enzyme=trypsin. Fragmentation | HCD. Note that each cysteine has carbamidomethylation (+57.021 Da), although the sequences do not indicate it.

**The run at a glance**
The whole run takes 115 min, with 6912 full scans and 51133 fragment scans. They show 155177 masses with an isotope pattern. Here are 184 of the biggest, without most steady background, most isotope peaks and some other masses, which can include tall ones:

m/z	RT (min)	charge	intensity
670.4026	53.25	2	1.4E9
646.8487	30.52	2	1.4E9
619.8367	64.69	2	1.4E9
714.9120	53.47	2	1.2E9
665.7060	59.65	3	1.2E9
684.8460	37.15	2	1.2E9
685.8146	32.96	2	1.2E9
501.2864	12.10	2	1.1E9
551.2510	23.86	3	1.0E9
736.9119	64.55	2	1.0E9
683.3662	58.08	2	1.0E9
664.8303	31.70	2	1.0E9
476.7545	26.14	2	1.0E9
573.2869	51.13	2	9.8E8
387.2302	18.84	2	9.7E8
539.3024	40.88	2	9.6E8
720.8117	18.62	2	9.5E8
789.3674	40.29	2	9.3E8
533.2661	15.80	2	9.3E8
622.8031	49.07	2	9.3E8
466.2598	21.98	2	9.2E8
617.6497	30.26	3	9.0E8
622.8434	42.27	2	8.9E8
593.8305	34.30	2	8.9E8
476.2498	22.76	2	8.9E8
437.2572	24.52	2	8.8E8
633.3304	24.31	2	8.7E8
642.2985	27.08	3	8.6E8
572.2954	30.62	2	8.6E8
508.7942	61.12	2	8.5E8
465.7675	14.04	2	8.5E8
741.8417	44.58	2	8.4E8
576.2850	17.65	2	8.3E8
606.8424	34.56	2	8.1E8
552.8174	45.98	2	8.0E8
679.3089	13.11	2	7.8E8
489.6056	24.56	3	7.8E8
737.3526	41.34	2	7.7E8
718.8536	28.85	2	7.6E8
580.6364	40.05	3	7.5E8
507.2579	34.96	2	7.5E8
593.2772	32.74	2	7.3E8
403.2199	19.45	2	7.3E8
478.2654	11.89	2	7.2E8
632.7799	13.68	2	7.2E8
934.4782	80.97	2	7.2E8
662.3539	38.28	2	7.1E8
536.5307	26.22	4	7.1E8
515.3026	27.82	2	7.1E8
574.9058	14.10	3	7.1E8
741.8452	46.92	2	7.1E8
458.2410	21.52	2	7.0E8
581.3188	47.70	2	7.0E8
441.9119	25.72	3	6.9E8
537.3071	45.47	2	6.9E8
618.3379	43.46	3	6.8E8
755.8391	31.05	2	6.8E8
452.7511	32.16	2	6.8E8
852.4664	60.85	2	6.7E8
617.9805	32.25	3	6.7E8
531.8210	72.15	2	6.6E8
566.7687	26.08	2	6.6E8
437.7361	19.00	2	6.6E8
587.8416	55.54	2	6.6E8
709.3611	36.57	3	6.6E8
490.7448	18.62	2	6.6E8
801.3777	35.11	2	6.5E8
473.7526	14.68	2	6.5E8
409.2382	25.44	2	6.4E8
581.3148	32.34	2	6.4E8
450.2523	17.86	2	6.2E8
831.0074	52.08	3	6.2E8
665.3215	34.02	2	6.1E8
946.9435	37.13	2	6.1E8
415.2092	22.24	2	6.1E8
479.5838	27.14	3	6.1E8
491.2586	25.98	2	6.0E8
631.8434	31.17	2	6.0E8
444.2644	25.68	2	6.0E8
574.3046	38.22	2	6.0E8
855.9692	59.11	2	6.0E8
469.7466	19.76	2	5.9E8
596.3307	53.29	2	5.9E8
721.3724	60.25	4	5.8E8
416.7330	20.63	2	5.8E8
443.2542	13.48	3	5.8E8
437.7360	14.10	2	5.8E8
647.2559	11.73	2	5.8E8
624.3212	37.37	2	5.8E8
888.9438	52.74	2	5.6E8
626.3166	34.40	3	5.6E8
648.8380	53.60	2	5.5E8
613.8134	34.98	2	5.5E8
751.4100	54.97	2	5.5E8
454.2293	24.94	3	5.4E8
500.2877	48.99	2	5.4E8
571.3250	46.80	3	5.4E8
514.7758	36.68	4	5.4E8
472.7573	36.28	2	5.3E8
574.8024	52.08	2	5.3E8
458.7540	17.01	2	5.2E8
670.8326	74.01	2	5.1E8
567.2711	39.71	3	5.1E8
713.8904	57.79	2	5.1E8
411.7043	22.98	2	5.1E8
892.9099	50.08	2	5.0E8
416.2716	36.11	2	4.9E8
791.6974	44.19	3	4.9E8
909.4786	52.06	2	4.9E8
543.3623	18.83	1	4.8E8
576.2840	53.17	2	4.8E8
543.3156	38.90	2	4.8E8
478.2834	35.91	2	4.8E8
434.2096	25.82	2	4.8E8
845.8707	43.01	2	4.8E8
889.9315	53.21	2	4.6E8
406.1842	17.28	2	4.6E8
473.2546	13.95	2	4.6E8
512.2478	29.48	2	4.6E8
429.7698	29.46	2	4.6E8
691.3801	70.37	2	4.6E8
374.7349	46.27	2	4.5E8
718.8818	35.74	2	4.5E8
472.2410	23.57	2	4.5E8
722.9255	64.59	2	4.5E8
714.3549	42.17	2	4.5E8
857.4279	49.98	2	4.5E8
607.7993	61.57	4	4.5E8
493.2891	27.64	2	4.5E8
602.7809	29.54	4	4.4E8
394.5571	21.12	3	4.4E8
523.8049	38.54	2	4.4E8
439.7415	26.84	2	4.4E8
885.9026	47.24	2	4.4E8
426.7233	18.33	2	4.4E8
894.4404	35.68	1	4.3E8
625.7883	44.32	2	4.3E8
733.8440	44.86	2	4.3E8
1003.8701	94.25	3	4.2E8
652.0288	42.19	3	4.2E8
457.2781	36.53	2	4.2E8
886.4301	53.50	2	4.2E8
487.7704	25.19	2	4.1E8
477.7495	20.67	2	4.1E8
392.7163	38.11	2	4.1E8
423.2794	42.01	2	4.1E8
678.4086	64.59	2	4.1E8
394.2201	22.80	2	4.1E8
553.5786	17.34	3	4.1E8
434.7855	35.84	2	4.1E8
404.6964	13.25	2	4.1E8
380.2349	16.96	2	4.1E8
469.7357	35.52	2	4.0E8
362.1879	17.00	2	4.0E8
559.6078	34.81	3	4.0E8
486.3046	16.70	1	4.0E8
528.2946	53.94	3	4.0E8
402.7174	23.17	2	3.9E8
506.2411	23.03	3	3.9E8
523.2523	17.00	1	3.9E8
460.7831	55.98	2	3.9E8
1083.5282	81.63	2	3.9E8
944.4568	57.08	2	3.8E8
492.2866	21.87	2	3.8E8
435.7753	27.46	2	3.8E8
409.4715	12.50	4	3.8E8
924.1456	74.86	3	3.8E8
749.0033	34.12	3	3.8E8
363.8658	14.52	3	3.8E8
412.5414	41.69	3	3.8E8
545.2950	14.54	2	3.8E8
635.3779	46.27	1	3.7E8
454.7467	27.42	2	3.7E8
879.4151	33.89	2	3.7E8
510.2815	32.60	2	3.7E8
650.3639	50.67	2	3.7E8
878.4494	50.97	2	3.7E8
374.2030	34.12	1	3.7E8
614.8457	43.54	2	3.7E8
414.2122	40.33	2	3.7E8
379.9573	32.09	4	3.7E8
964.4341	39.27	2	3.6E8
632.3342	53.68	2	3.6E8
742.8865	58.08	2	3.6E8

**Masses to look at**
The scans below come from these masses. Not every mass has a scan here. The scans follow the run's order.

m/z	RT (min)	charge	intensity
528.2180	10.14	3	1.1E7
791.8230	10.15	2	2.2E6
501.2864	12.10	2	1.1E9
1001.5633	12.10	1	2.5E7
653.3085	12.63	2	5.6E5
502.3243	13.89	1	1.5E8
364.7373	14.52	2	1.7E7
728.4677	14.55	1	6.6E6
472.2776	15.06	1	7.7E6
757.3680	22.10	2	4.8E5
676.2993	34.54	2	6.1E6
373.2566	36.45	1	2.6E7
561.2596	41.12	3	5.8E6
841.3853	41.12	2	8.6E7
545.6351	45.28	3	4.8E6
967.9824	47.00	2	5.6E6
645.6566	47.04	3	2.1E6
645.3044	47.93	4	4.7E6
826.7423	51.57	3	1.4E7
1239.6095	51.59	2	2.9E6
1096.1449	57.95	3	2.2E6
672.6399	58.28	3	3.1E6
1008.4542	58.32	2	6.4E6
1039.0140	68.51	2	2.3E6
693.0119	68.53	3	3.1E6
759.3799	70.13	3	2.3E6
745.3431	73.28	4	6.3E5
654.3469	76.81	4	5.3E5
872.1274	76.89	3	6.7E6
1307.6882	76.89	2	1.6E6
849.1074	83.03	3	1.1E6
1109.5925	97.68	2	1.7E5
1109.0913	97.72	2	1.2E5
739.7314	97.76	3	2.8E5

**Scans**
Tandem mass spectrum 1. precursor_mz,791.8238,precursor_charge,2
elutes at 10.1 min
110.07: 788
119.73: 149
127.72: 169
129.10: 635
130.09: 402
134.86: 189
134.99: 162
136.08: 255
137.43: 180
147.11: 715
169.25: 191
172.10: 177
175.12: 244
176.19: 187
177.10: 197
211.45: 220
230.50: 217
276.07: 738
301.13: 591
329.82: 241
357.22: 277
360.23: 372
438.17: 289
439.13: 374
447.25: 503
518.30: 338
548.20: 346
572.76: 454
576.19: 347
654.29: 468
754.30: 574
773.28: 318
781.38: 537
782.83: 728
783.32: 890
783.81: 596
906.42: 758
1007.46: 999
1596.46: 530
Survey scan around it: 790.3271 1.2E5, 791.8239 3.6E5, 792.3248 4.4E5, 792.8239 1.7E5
Labelled peaks: y1 +K = 147.11, y4 +GGV = 360.23, y5 +S = 447.25, y9 = 906.42, y10 +T = 1007.46, y11²⁺ +H = 572.76, y12²⁺ +Y = 654.29, b2 +CD = 276.07, b3 +Y = 439.13, b4 +H = 576.19, y1-H2O = 129.10, y1-NH3 = 130.09, b6-H2O = 773.28, a4 = 548.20, parent-H2O²⁺ = 782.83, parent-NH3²⁺ = 783.32, YH internal = 301.13, immonium H = 110.07, immonium Y = 136.08
Ranking:
1. CDYHTNCNASGGVK | 99%

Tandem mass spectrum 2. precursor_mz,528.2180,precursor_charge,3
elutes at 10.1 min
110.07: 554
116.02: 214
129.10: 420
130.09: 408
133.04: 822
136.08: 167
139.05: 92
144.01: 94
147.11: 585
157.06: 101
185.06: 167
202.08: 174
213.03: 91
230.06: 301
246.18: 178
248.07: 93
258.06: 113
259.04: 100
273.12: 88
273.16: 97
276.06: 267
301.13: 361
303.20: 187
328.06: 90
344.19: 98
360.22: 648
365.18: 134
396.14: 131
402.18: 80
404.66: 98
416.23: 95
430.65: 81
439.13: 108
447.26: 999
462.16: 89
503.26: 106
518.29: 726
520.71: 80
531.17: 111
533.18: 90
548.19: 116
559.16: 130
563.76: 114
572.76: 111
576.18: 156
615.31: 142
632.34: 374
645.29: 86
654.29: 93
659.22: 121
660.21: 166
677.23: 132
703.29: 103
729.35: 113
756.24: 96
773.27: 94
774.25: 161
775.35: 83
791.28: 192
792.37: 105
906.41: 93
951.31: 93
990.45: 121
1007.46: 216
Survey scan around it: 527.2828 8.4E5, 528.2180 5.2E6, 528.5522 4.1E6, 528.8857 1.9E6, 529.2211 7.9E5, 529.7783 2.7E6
The same neutral mass as scan 1, in a different charge state and at about the same time. Recurring here: scan 1's b4, y1, y4, y5, y9, y10, y11²⁺ and y12²⁺.
Labelled peaks: y1 +K = 147.11, y2 +V = 246.18, y3 +G = 303.20, y4 +G = 360.22, y5 +S = 447.26, y6 +A = 518.29, y7 +N = 632.34, y8 +C = 792.37, y9 +N = 906.41, y10 +T = 1007.46, y11²⁺ +H = 572.76, y12²⁺ +Y = 654.29, b2 +CD = 276.06, b3 +Y = 439.13, b4 +H = 576.18, b5 +T = 677.23, b6 +N = 791.28, b6²⁺ = 396.14, b7 +C = 951.31, b8²⁺ +N = 533.18, y1-H2O = 129.10, y1-NH3 = 130.09, y7-NH3 = 615.31, y8-NH3 = 775.35, y11-H2O²⁺ = 563.76, y12-H2O²⁺ = 645.29, y13-NH3²⁺ = 703.29, b2-H2O = 258.06, b5-H2O = 659.22, b6-H2O = 773.27, b6-NH3 = 774.25, a1 = 133.04, a2 = 248.07, a4 = 548.19, SGG internal = 202.08, NAS internal = 273.12, YH internal = 301.13, YHT internal = 402.18, immonium H = 110.07, immonium Y = 136.08
Ranking:
1. CDYHTNCNASGGVK | 99%

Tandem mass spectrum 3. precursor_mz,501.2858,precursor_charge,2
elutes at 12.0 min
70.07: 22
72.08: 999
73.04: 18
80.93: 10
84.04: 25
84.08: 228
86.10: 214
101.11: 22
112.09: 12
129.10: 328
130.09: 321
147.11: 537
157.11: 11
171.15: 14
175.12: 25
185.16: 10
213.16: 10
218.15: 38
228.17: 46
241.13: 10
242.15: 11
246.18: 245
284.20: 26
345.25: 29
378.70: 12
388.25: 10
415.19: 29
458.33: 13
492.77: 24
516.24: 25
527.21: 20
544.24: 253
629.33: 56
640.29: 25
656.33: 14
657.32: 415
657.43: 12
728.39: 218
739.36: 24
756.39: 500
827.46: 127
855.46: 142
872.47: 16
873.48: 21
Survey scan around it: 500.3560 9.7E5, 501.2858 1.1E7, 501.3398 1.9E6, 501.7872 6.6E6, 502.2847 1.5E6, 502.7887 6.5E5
Labelled peaks: y1 +K = 147.11, y2 +V = 246.18, y3 +V = 345.25, y4 +I = 458.33, b3 +REE = 415.19, b4 +E = 544.24, b5 +I = 657.32, b6 +V = 756.39, b6²⁺ = 378.70, b7 +V = 855.46, y1-H2O = 129.10, y1-NH3 = 130.09, y2-H2O = 228.17, b4-NH3 = 527.21, b5-NH3 = 640.29, b6-NH3 = 739.36, a4 = 516.24, a5 = 629.33, a6 = 728.39, a7 = 827.46, parent-NH3²⁺ = 492.77, IV-CO internal = 185.16, IV internal = 213.16, immonium V = 72.08, immonium E-H2O = 84.04, immonium K-NH3 = 84.08, immonium L/I = 86.10, immonium K = 101.11, immonium R-NH3 = 112.09
Ranking:
1. REEEIVVK | 99%

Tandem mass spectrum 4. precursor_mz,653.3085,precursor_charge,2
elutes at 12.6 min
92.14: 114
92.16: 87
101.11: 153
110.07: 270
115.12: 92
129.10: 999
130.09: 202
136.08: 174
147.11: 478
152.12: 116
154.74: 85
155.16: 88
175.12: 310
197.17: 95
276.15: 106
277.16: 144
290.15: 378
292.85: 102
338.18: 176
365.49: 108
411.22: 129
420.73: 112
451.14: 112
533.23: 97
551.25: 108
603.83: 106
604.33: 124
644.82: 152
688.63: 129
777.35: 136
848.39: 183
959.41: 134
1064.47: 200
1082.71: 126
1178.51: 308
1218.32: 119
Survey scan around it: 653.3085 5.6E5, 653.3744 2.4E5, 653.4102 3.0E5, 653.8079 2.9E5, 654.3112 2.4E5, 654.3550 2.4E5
Labelled peaks: nothing assigned
Ranking: unassigned

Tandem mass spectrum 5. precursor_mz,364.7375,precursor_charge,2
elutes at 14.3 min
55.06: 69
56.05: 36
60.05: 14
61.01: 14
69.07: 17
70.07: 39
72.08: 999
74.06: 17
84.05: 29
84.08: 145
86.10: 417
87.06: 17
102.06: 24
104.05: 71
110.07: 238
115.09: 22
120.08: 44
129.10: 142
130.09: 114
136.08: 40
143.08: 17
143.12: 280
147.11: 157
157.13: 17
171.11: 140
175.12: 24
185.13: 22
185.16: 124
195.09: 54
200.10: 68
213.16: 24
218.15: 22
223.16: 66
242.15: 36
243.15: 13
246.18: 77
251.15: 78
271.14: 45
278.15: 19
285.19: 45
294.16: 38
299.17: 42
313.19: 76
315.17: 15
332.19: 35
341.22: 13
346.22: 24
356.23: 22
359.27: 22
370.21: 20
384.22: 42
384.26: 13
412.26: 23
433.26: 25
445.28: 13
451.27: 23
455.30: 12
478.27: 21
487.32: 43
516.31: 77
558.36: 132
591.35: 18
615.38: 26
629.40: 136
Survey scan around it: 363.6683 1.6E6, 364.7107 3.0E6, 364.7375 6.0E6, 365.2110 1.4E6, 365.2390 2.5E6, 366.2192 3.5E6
Labelled peaks: y1 +K = 147.11, y2 +V = 246.18, y3 +L = 359.27, y5 +GA = 487.32, y6 +A = 558.36, y7 +A = 629.40, b2 +VA = 171.11, b3 +A = 242.15, b4 +G = 299.17, b5 +A = 370.21, y1-H2O = 129.10, y1-NH3 = 130.09, a2 = 143.12, AA-CO internal = 115.09, AA internal = 143.08, AL-CO internal = 157.13, AL internal = 185.13, LV-CO internal = 185.16, AAG internal = 200.10, LV internal = 213.16, AAGA internal = 271.14, AGAL internal = 313.19, GALV internal = 341.22, immonium V = 72.08, immonium K-NH3 = 84.08, immonium L/I = 86.10
Ranking:
1. VAAGALVK | 99%

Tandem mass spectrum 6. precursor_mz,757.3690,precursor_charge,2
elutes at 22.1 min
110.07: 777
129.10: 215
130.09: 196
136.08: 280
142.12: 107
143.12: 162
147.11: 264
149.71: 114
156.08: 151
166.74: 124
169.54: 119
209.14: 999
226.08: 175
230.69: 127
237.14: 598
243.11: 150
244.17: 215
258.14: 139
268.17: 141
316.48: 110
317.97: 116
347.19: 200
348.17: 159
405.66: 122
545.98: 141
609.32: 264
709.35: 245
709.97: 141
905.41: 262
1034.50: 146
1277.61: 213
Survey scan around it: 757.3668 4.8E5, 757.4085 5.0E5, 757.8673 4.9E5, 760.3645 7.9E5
Labelled peaks: y1 +K = 147.11, y3 +AE = 347.19, y5 +VY = 609.32, y9 = 1034.50, y11 +EN = 1277.61, b2 +HV = 237.14, b8 = 905.41, y1-H2O = 129.10, y1-NH3 = 130.09, y2-H2O = 258.14, b3-H2O = 348.17, a2 = 209.14, immonium H = 110.07, immonium Y = 136.08
Ranking:
1. HVENPNVDVYAEK | 90%

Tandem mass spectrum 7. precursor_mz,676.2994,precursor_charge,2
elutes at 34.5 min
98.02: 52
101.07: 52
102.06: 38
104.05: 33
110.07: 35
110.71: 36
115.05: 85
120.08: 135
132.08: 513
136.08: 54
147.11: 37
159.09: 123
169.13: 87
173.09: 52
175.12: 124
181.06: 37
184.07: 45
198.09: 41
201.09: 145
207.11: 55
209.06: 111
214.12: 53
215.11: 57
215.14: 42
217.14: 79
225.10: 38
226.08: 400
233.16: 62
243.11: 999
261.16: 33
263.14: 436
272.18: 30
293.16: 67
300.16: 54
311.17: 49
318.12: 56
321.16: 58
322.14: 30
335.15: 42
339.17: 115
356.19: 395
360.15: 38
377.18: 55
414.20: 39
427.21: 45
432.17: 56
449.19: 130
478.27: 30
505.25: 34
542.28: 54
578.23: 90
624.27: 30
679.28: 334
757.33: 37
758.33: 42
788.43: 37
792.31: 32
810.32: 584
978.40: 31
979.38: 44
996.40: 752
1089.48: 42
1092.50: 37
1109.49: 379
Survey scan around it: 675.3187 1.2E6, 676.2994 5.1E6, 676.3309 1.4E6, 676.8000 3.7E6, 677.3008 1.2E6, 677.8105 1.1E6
Labelled peaks: y1 +R = 175.12, y2 +C = 335.15, y3 +N = 449.19, y4 +E = 578.23, y5 +T = 679.28, y6 +M = 810.32, y7 +W = 996.40, y8 +L = 1109.49, b2 +NQ = 243.11, b3 +L = 356.19, b4 +W = 542.28, y2-NH3 = 318.12, y3-NH3 = 432.17, y6-H2O = 792.31, y7-H2O = 978.40, y7-NH3 = 979.38, b2-H2O = 225.10, b2-NH3 = 226.08, b3-NH3 = 339.17, a2 = 215.11, immonium Q = 101.07, immonium E = 102.06, immonium M = 104.05, immonium W = 159.09
Ranking:
1. NQLWMTENCR | 99%

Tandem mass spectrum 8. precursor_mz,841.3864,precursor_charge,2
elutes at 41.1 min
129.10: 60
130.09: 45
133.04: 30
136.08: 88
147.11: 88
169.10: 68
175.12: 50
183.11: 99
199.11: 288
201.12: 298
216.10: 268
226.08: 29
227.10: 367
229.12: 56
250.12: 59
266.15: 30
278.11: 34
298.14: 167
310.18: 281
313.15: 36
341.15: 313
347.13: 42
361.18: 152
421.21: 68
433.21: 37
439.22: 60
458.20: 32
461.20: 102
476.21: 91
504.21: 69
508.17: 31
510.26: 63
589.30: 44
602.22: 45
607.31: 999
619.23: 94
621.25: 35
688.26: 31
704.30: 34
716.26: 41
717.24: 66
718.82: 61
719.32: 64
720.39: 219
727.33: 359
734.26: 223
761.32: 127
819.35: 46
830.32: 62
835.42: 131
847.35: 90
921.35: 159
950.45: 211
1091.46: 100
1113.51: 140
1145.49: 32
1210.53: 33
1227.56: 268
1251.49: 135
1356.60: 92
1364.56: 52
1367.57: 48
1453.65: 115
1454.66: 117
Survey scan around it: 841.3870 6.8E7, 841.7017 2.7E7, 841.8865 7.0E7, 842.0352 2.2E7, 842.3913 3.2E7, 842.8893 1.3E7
Labelled peaks: y1 +K = 147.11, y2 +Y = 310.18, y3 +E = 439.22, y4 +A = 510.26, y5 +P = 607.31, y6 +I = 720.39, y7 +D = 835.42, y8 +D = 950.45, y9 +Y = 1113.51, y10 +N = 1227.56, y11 +E = 1356.60, y12 +P = 1453.65, y12²⁺ = 727.33, b2 +EV = 229.12, b7 = 847.35, y1-H2O = 129.10, y1-NH3 = 130.09, y3-H2O = 421.21, y5-H2O = 589.30, y10-NH3 = 1210.53, y12-NH3²⁺ = 718.82, b7-NH3 = 830.32, a2 = 201.12, a7 = 819.35, PA internal = 169.10, PE-CO internal = 199.11, PE internal = 227.10, NY-CO internal = 250.12, NY internal = 278.11, PAE internal = 298.14, PEN internal = 341.15, PAEY internal = 461.20, PENY internal = 504.21, NYDD internal = 508.17, PENYD internal = 619.23, PENYDD internal = 734.26, immonium Y = 136.08, y12-NH3²⁺ iso1 = 719.32, y12 iso1 = 1454.66
Ranking:
1. EVPENYDDIPAEYK | 99%

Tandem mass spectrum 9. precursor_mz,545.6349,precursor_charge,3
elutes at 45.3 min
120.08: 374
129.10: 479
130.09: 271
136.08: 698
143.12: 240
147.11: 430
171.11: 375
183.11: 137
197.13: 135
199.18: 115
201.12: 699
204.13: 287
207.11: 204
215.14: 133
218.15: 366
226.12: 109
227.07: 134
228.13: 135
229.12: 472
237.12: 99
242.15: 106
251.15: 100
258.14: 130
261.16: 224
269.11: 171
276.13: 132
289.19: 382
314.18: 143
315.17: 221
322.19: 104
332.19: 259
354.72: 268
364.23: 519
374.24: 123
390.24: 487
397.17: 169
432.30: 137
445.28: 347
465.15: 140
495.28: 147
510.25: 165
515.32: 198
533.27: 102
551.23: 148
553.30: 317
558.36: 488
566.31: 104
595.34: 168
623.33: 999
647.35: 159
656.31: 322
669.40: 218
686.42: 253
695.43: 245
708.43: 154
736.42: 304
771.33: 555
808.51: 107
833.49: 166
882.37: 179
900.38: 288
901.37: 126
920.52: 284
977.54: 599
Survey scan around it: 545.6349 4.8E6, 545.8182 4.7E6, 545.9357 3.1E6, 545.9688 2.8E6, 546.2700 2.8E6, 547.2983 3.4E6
Labelled peaks: y1 +K = 147.11, y2 +N = 261.16, y3 +L = 374.24, y5 +AL = 558.36, y6 +H = 695.43, y7 +I = 808.51, y11²⁺ = 647.35, b2 +VE = 229.12, y1-H2O = 129.10, y1-NH3 = 130.09, a2 = 201.12
Ranking:
1. VELNNEQIHALLNK | 99%

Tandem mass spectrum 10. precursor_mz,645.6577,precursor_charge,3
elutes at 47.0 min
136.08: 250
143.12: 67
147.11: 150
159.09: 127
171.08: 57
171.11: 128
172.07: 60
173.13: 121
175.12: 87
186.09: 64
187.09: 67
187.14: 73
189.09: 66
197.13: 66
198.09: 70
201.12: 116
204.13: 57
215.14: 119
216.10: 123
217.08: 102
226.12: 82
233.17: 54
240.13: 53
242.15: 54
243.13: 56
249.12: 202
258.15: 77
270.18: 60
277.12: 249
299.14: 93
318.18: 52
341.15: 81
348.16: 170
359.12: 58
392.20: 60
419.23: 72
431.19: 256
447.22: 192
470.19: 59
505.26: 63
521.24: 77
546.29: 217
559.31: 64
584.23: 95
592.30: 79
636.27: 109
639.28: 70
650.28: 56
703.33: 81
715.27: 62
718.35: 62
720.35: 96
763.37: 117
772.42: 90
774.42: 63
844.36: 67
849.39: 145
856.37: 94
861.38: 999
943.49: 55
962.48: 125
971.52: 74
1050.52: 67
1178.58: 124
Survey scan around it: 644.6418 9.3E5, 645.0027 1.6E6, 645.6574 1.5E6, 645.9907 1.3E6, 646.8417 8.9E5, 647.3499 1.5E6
Labelled peaks: y1 +K = 147.11, y3 +NM = 392.20, y4 +E = 521.24, y5 +D = 636.27, y7 +PQ = 861.38, y7²⁺ = 431.19, b2 +FE = 277.12, b3 +A = 348.16, b4 +V = 447.22, b5 +V = 546.29, y7-NH3 = 844.36, b9-H2O = 943.49, a2 = 249.12, a4 = 419.23, AVV internal = 270.18, PQD internal = 341.15, DEN internal = 359.12, PQDE internal = 470.19, PQDEN internal = 584.23, PQDENM internal = 715.27
Ranking:
1. FEAVVVTNTIPQDENMK | 99%
Further peaks fit a co-eluting peptide: IGASSLLDDCLK, 2+, precursor 646.33. Ions: b2 = 171.11, b3 = 242.15, y5 = 650.28, y6 = 763.37, y9 = 1050.52, y11 = 1178.58

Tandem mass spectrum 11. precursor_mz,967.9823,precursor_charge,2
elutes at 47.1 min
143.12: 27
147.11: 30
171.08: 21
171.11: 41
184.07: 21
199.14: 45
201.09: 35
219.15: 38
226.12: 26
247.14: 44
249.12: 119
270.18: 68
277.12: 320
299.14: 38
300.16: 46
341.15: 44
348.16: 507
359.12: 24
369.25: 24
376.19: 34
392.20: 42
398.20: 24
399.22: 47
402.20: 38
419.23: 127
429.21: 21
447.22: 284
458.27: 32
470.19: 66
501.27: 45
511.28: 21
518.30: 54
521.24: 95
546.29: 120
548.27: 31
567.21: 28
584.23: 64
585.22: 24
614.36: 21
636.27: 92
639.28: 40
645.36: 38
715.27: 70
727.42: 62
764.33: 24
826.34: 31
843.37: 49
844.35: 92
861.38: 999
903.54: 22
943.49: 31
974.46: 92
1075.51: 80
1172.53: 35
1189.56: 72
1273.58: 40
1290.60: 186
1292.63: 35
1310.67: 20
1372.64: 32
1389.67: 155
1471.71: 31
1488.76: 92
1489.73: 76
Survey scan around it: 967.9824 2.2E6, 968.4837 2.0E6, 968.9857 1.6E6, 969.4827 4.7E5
Same neutral mass as scan 10, in a different charge state and at about the same time. The peaks in common include that scan's b3, b4, b5, y1, y3, y4, y5 and y7.
Labelled peaks: y1 +K = 147.11, y3 +NM = 392.20, y4 +E = 521.24, y5 +D = 636.27, y6 +Q = 764.33, y7 +P = 861.38, y8 +I = 974.46, y9 +T = 1075.51, y10 +N = 1189.56, y11 +T = 1290.60, y12 +V = 1389.67, b2 +FE = 277.12, b3 +A = 348.16, b4 +V = 447.22, b5 +V = 546.29, b6 +V = 645.36, y7-H2O = 843.37, y7-NH3 = 844.35, y10-NH3 = 1172.53, y11-NH3 = 1273.58, y12-NH3 = 1372.64, y13-NH3 = 1471.71, b9-H2O = 943.49, a2 = 249.12, a4 = 419.23, a5 = 518.30, AV-CO internal = 143.12, AV internal = 171.11, VV internal = 199.14, EA internal = 201.09, PQ internal = 226.12, AVV internal = 270.18, EAV internal = 300.16, PQD internal = 341.15, DEN internal = 359.12, AVVV internal = 369.25, EAVV internal = 399.22, PQDE internal = 470.19, PQDEN internal = 584.23, PQDENM internal = 715.27
Ranking:
1. FEAVVVTNTIPQDENMK | 99%

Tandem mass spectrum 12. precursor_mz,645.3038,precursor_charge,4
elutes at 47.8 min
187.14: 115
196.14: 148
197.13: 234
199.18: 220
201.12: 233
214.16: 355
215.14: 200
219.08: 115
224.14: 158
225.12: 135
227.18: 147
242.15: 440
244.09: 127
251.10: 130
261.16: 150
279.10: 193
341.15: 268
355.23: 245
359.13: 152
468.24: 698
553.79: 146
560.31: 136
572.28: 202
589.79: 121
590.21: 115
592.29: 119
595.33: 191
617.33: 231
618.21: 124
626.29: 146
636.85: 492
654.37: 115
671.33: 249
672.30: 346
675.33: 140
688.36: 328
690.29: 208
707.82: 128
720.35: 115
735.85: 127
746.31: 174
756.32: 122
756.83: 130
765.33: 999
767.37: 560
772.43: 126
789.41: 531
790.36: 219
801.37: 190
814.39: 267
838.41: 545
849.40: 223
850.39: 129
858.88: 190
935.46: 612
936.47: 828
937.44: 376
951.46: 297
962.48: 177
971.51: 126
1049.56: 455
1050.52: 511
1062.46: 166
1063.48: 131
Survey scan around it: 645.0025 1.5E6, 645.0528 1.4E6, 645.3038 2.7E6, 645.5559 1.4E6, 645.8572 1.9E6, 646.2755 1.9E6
Labelled peaks: nothing assigned
Ranking: no reliable match
Seems to contain ions of: QLLFTAGADLNK, 2+, precursor 645.86. Ions: b2 = 242.15, y2 = 261.16, b3 = 355.23, y6 = 617.33, y7 = 688.36, y8 = 789.41, y9 = 936.47, y10 = 1049.56

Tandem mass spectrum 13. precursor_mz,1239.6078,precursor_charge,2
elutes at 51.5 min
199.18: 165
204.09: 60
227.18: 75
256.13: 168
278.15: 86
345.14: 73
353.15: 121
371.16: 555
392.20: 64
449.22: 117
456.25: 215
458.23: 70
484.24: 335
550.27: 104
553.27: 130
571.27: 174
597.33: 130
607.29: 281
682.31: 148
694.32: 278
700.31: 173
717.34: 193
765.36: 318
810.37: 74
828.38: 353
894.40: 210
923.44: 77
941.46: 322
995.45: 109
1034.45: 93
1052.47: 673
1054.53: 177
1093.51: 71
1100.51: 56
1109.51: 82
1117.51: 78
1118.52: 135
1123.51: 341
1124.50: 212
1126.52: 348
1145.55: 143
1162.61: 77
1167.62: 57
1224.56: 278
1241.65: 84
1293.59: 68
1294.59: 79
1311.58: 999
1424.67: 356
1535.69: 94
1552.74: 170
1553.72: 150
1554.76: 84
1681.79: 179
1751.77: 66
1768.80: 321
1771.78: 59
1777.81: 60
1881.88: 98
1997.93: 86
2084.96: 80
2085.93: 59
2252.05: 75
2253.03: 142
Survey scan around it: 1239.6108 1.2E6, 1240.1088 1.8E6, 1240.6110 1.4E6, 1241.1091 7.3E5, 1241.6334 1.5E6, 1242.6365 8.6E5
Labelled peaks: y2 +MK = 278.15, y3 +N = 392.20, y4 +G = 449.22, y5 +T = 550.27, y6 +G = 607.29, y7 +S = 694.32, y8 +A = 765.36, y9 +E = 894.40, y10 +T = 995.45, y11 +G = 1052.47, y12 +A = 1123.51, y13 +T = 1224.56, y14 +S = 1311.58, y15 +I = 1424.67, y16 +Q = 1552.74, y17 +E = 1681.79, y18 +S = 1768.80, y19 +L = 1881.88, y19²⁺ = 941.46, y23 = 2252.05, y23²⁺ = 1126.52, b2 +II = 227.18, b6 = 597.33, b10 = 1054.53, b11 +I = 1167.62, y11-H2O = 1034.45, y14-H2O = 1293.59, y16-NH3 = 1535.69, y18-NH3 = 1751.77, y23-H2O²⁺ = 1117.51, a2 = 199.18, PAS internal = 256.13, SEQ internal = 345.14, PASD internal = 371.16, LSEQ internal = 458.23, PASDL internal = 484.24, y14-H2O iso1 = 1294.59
Ranking:
1. IIPASDLSEQISTAGTEASGTGNMK | 99%

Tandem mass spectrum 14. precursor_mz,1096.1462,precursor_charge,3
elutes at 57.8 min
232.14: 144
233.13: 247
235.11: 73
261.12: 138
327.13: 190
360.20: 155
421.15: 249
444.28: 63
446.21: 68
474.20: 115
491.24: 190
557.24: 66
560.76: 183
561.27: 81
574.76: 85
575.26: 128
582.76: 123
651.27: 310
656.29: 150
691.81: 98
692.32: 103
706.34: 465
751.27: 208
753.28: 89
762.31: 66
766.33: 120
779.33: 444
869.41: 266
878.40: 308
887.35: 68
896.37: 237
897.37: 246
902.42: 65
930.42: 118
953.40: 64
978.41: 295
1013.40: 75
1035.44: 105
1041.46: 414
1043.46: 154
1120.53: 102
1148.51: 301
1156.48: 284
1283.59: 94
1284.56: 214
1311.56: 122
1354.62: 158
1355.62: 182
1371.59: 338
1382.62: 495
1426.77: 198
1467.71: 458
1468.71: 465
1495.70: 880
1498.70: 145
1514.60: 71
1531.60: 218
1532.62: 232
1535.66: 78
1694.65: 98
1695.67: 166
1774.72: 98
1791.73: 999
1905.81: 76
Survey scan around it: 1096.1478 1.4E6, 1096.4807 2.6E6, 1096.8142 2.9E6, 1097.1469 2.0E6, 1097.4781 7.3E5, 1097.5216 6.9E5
Labelled peaks: y2 +GR = 232.14, y3 +Q = 360.20, y4 +M = 491.24, y5 +C = 651.27, y6 +Q = 779.33, y7 +V = 878.40, y8 +Y = 1041.46, y9 +D = 1156.48, y10 +Q = 1284.56, y11 +S = 1371.59, y12 +C = 1531.60, y13 +Y = 1694.65, y14 +P = 1791.73, y14²⁺ = 896.37, b7 = 766.33, b9 +PD = 978.41, b10 +G = 1035.44, b11 +I = 1148.51, b11²⁺ = 574.76, b12 +Y = 1311.56, b12²⁺ = 656.29, b13 +A = 1382.62, b13²⁺ = 691.81, b14 +L = 1495.70, y6-NH3 = 762.31, y12-NH3 = 1514.60, y14-NH3 = 1774.72, y14-H2O²⁺ = 887.35, b16-H2O²⁺ = 869.41, a11 = 1120.53, a12 = 1283.59, a13 = 1354.62, a14 = 1467.71, PY-CO internal = 233.13, FS internal = 235.11, PY internal = 261.12, PYC internal = 421.15, PYCSQD internal = 751.27, b13²⁺ iso1 = 692.32, a13 iso1 = 1355.62, a14 iso1 = 1468.71, y12 iso1 = 1532.62, y13 iso1 = 1695.67
Ranking:
1. AFSCSGRPDGIYALPYCSQDYVQCMQGR | 99%

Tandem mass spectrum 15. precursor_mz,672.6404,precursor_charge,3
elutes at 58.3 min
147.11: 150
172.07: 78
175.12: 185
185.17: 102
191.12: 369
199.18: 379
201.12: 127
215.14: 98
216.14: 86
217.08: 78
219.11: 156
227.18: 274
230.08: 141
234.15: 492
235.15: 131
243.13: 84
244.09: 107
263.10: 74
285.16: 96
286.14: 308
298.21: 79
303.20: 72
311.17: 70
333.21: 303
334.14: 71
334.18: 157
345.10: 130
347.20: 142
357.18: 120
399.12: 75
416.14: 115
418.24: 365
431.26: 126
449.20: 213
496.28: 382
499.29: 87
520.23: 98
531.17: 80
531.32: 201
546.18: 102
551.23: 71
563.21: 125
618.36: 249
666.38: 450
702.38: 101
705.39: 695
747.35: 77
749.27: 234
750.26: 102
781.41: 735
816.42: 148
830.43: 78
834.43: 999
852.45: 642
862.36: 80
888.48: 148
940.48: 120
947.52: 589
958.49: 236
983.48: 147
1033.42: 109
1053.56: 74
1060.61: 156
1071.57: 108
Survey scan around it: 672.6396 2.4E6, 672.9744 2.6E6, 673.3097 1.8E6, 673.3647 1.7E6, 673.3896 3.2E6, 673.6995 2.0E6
Labelled peaks: y1 +K = 147.11, y2 +S = 234.15, y3 +V = 333.21, y4 +Y = 496.28, y6 +GL = 666.38, y7 +D = 781.41, y8 +A = 852.45, y9 +M = 983.48, b2 +AF = 219.11, b3 +D = 334.14, b5 +ND = 563.21, b7 +AD = 749.27, b8 +L = 862.36, b10 +GN = 1033.42, y2-H2O = 216.14, y8-H2O = 834.43, b5-NH3 = 546.18, a2 = 191.12, GN internal = 172.07, DN internal = 230.08, ADG internal = 244.09, FD internal = 263.10, LGN internal = 285.16, DLG internal = 286.14, GLY internal = 334.18, DND internal = 345.10, ADLG internal = 357.18, DNDA internal = 416.14, DGLY internal = 449.20, y2 iso1 = 235.15
Ranking:
1. AFDNDADLGNMADGLYVSK | 99%

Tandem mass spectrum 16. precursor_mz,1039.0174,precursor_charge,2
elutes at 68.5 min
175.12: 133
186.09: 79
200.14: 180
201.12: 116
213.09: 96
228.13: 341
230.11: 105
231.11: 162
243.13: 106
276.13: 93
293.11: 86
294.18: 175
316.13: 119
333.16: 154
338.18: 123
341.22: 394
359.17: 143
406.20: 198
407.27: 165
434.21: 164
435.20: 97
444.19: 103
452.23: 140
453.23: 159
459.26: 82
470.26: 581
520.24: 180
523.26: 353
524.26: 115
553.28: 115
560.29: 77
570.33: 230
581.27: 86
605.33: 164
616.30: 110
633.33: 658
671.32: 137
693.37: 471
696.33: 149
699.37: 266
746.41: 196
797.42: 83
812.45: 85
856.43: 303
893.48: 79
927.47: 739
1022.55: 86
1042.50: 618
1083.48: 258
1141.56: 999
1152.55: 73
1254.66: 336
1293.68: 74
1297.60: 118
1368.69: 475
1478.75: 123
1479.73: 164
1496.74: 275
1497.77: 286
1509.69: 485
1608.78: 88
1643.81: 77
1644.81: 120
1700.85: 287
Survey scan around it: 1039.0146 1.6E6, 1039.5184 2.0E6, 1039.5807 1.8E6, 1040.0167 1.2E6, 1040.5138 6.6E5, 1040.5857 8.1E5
Labelled peaks: y1 +R = 175.12, y2 +Y = 338.18, y3 +N = 452.23, y4 +A = 523.26, y6 +GI = 693.37, y7 +Y = 856.43, y8 +A = 927.47, y9 +D = 1042.50, y10 +V = 1141.56, y11 +I = 1254.66, y12 +N = 1368.69, y13 +Q = 1496.74, y14 +F = 1643.81, y15 +G = 1700.85, b4 = 434.21, b5 +F = 581.27, y3-NH3 = 435.20, y13-H2O = 1478.75, y13-NH3 = 1479.73, b2-H2O = 231.11, b3-H2O = 359.17, b15-NH3 = 1608.78, a5 = 553.28, QG internal = 186.09, NI-CO internal = 200.14, NI internal = 228.13, TQ internal = 230.11, FQ internal = 276.13, QGF internal = 333.16, y14 iso1 = 1644.81
Ranking:
1. FTQGFQNIVDAYGIANYR | 99%

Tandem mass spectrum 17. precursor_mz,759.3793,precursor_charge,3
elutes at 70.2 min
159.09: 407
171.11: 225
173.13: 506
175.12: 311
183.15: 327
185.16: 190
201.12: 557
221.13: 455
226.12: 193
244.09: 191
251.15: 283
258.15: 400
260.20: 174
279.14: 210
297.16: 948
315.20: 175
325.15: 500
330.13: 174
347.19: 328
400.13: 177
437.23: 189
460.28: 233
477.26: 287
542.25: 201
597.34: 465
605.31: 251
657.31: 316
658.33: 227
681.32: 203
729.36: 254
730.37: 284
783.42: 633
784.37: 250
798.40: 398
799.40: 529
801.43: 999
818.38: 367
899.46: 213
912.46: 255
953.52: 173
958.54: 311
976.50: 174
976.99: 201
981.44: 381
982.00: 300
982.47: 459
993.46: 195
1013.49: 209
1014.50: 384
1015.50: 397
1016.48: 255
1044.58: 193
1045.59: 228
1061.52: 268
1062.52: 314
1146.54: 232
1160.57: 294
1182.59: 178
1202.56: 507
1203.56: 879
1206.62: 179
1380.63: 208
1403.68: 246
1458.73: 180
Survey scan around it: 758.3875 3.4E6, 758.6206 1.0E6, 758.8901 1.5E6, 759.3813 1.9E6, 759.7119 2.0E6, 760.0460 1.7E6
Labelled peaks: y3 +AEK = 347.19, y4 +L = 460.28, y5 +H = 597.34, y6 +W = 783.42, y8 +GL = 953.52, y8²⁺ = 477.26, y10 +ND = 1182.59, y12 +YL = 1458.73, y13²⁺ +H = 798.40, y16²⁺ +ENL = 976.50, b4 = 325.15, b7 +ENL = 681.32, b8 +H = 818.38, b9 +Y = 981.44, b13 = 1380.63, y2-H2O = 258.15, a4 = 297.16, LWH internal = 437.23, immonium W = 159.09
Ranking:
1. GN(-17.03)GIENLHYLNDGLWHLAEK | 70%

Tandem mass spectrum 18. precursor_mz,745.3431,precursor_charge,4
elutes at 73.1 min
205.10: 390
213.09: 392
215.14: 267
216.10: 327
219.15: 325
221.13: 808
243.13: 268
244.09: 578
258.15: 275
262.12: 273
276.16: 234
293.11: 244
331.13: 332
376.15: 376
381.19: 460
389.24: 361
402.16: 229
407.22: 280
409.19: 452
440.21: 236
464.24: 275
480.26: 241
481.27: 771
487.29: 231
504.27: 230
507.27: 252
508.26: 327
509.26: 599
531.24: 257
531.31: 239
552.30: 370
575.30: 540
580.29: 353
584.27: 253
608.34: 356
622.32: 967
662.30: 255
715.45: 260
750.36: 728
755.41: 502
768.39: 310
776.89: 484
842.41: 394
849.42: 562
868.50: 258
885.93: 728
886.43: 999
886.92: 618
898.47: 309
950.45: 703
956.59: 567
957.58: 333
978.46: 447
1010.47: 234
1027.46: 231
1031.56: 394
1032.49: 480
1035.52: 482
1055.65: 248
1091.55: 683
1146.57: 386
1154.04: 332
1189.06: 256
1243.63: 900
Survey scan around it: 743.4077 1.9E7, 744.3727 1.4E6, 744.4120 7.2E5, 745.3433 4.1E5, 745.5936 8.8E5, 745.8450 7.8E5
Labelled peaks: y2 +EK = 276.16, y3 +I = 389.24, y4 +D = 504.27, y5 +A = 575.30, y8 +SHV = 898.47, y9 +H = 1035.52, y13²⁺ = 776.89, y14²⁺ +M = 842.41, y15²⁺ +S = 885.93, y16²⁺ +E = 950.45, y20²⁺ = 1189.06, b5 = 531.24, y2-H2O = 258.15, y9-H2O²⁺ = 509.26, y13-NH3²⁺ = 768.39, b6-H2O = 584.27, TND internal = 331.13, TNDA internal = 402.16, y15²⁺ iso1 = 886.43
Ranking:
1. SLTNDAADQYESMEQFIHSHVADIEK | 90%

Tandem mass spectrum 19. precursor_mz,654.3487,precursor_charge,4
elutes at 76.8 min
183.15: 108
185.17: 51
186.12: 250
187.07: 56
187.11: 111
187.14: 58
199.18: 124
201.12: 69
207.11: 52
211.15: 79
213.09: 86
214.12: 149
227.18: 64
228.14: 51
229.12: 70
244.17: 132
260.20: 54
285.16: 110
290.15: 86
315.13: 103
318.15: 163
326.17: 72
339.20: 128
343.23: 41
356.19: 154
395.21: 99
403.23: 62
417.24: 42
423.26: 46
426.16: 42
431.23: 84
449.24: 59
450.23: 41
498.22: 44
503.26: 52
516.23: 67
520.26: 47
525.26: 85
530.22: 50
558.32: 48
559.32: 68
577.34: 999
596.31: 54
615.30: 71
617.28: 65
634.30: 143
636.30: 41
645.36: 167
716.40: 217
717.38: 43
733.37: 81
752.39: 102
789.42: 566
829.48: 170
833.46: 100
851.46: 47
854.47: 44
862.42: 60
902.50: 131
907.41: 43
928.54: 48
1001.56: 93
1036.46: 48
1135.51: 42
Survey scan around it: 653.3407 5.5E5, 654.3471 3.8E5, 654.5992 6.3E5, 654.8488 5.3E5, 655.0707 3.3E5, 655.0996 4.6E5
Labelled peaks: y2 +LK = 260.20, y3 +Y = 423.26, y5 +PG = 577.34, y7 +PD = 789.42, y7²⁺ = 395.21, y8 +L = 902.50, y9 +V = 1001.56, b2 +NV = 214.12, b3 +A = 285.16, b4 +A = 356.19, b5 +F = 503.26, b6 +M = 634.30, b7 +V = 733.37, b8 +E = 862.42, b6-NH3 = 617.28, a2 = 186.12, PI-CO internal = 183.15, GE internal = 187.07, VE-CO internal = 201.12, PI internal = 211.15, PD internal = 213.09, AGV internal = 228.14, VE internal = 229.12, AAF internal = 290.15, QGE internal = 315.13, PGY internal = 318.15, VEP internal = 326.17, PIQ internal = 339.20, PGYL internal = 431.23, PIQGE internal = 525.26, PDPGY internal = 530.22, PIQGEA internal = 596.31
Ranking:
1. NVAAFMVEPIQGEAGVVLPDPGYLK | 99%
Further peaks fit a co-eluting peptide: SAVEEVYEEVLASTNPVK, 3+, precursor 655.34. Ions: y3 = 343.23, b5 = 516.23, y5 = 558.32, y6 = 645.36, y8 = 829.48, b8 = 907.41, y9 = 928.54, b10 = 1135.51

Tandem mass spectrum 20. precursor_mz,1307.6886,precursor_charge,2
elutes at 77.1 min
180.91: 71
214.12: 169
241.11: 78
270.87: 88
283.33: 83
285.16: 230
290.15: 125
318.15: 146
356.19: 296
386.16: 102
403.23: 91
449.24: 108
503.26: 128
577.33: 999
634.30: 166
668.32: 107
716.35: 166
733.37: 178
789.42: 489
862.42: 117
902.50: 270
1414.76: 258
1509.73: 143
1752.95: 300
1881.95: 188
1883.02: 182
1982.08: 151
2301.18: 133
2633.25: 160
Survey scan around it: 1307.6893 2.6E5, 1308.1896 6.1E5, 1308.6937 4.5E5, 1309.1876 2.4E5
The same neutral mass as scan 19, in a different charge state and at about the same time. Recurring here: that scan's b4, b5, b6, b7, b8, y5, y7 and y8.
Labelled peaks: y5 = 577.33, y7 +PD = 789.42, y8 +L = 902.50, y14 = 1414.76, y17 +PIQ = 1752.95, b2 +NV = 214.12, b3 +A = 285.16, b4 +A = 356.19, b5 +F = 503.26, b6 +M = 634.30, b7 +V = 733.37, b8 +E = 862.42, b7-NH3 = 716.35, AAF internal = 290.15, PGY internal = 318.15
Ranking:
1. NVAAFMVEPIQGEAGVVLPDPGYLK | 90%

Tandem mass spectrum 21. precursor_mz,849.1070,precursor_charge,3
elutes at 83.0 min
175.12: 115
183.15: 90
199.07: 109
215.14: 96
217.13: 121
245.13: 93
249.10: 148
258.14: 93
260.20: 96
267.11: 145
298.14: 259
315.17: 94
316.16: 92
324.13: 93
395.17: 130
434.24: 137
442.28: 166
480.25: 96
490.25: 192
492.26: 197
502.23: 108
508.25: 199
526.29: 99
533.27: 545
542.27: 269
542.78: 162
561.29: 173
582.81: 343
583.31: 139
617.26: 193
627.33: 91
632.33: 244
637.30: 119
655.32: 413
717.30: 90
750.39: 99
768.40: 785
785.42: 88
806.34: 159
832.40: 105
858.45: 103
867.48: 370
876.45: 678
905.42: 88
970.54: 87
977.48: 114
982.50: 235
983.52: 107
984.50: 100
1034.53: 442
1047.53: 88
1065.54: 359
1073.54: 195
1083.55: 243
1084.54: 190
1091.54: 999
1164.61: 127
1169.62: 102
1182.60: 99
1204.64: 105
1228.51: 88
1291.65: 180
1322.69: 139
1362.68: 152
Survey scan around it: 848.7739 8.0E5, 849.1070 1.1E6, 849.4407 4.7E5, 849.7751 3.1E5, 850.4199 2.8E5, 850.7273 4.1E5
Labelled peaks: y2 +LK = 260.20, y4 +DD = 490.25, y5 +A = 561.29, y6 +A = 632.33, y8 +PF = 876.45, y9 +T = 977.48, y10 +G = 1034.53, y11 +G = 1091.54, y12 +L = 1204.64, y13 +S = 1291.65, y14 +A = 1362.68, b2 +EH = 267.11, b3 +G = 324.13, b4 +A = 395.17, b5 +L = 508.25, b6 +F = 655.32, b7 +L = 768.40, b8 +V = 867.48, b8²⁺ = 434.24, b9 +D = 982.50, b10 +T = 1083.55, b10²⁺ = 542.27, b11 +V = 1182.60, b12²⁺ +A = 627.33, y8-H2O = 858.45, y9-H2O²⁺ = 480.25, y11-H2O = 1073.54, b2-H2O = 249.10, b6-H2O = 637.30, b7-H2O = 750.39, b10-H2O = 1065.54, b10-H2O²⁺ = 533.27, b11-H2O = 1164.61, b11-H2O²⁺ = 582.81, b13-H2O = 1322.69, b20-H2O²⁺ = 983.52, PF-CO internal = 217.13, PF internal = 245.13, VAS internal = 258.14, SLGG internal = 315.17, PFAAD internal = 502.23, PFAADD internal = 617.26
Ranking:
1. EHGALFLVDTVASLGGTPFAADDLK isolated at M+1 | 99%

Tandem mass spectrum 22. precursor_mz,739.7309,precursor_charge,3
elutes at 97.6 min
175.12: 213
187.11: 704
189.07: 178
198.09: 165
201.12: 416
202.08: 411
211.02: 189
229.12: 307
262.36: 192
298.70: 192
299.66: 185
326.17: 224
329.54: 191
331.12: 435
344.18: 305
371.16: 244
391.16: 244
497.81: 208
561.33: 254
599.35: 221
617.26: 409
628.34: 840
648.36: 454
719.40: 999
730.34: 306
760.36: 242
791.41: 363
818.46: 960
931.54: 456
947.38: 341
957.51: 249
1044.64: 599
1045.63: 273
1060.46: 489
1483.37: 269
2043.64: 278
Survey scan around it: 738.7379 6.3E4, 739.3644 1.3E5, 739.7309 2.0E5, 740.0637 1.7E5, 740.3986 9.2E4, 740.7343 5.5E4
Labelled peaks: y5 = 561.33, y6 +S = 648.36, y7 +A = 719.40, y8 +V = 818.46, y9 +L = 931.54, y10 +L = 1044.64, b2 +NS = 202.08, b3 +E = 331.12, b8 = 947.38, b9 +I = 1060.46, y2-NH3 = 201.12, TEL-H2O internal = 326.17, TEL internal = 344.18, FEN internal = 391.16, PEFEN internal = 617.26, PEFENI internal = 730.34
Ranking:
1. NSEPEFENIILLVASTELAK | 99%

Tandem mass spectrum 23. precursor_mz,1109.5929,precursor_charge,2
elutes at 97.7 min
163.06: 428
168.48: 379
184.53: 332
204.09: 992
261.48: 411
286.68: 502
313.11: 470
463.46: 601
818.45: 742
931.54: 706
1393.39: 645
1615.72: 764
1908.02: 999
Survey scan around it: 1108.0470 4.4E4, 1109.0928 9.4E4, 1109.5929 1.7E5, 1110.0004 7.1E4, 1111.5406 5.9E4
Labelled peaks: y8 = 818.45, y9 +L = 931.54, b3-H2O = 313.11
Ranking:
1. NSEPEFENIILLVASTELAK isolated at M+1 | 60%

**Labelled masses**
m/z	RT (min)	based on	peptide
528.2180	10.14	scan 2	CDYHTNCNASGGVK
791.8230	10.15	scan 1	CDYHTNCNASGGVK
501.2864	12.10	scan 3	REEEIVVK
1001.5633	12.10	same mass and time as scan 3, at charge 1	REEEIVVK
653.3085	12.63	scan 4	unknown
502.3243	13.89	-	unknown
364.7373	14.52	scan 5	VAAGALVK
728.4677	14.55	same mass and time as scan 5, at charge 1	VAAGALVK
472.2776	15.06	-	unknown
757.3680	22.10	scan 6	HVENPNVDVYAEK
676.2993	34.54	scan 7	NQLWMTENCR
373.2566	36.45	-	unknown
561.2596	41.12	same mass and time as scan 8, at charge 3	EVPENYDDIPAEYK
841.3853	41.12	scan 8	EVPENYDDIPAEYK
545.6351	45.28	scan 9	VELNNEQIHALLNK
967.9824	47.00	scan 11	FEAVVVTNTIPQDENMK
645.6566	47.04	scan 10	FEAVVVTNTIPQDENMK
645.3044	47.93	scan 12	unknown
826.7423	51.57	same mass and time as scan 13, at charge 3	IIPASDLSEQISTAGTEASGTGNMK
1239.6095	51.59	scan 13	IIPASDLSEQISTAGTEASGTGNMK
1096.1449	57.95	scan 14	AFSCSGRPDGIYALPYCSQDYVQCMQGR
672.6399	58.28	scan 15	AFDNDADLGNMADGLYVSK
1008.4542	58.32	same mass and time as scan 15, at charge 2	AFDNDADLGNMADGLYVSK
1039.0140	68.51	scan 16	FTQGFQNIVDAYGIANYR
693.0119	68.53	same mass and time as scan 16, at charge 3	FTQGFQNIVDAYGIANYR
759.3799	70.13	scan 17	GN(-17.03)GIENLHYLNDGLWHLAEK (uncertain)
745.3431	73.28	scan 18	SLTNDAADQYESMEQFIHSHVADIEK
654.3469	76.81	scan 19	NVAAFMVEPIQGEAGVVLPDPGYLK
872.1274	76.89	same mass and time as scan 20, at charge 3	NVAAFMVEPIQGEAGVVLPDPGYLK
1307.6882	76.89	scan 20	NVAAFMVEPIQGEAGVVLPDPGYLK
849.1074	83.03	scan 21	EHGALFLVDTVASLGGTPFAADDLK isolated at M+1
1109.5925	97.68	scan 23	NSEPEFENIILLVASTELAK isolated at M+1 (uncertain)
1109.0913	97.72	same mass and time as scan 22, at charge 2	NSEPEFENIILLVASTELAK
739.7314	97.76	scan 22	NSEPEFENIILLVASTELAK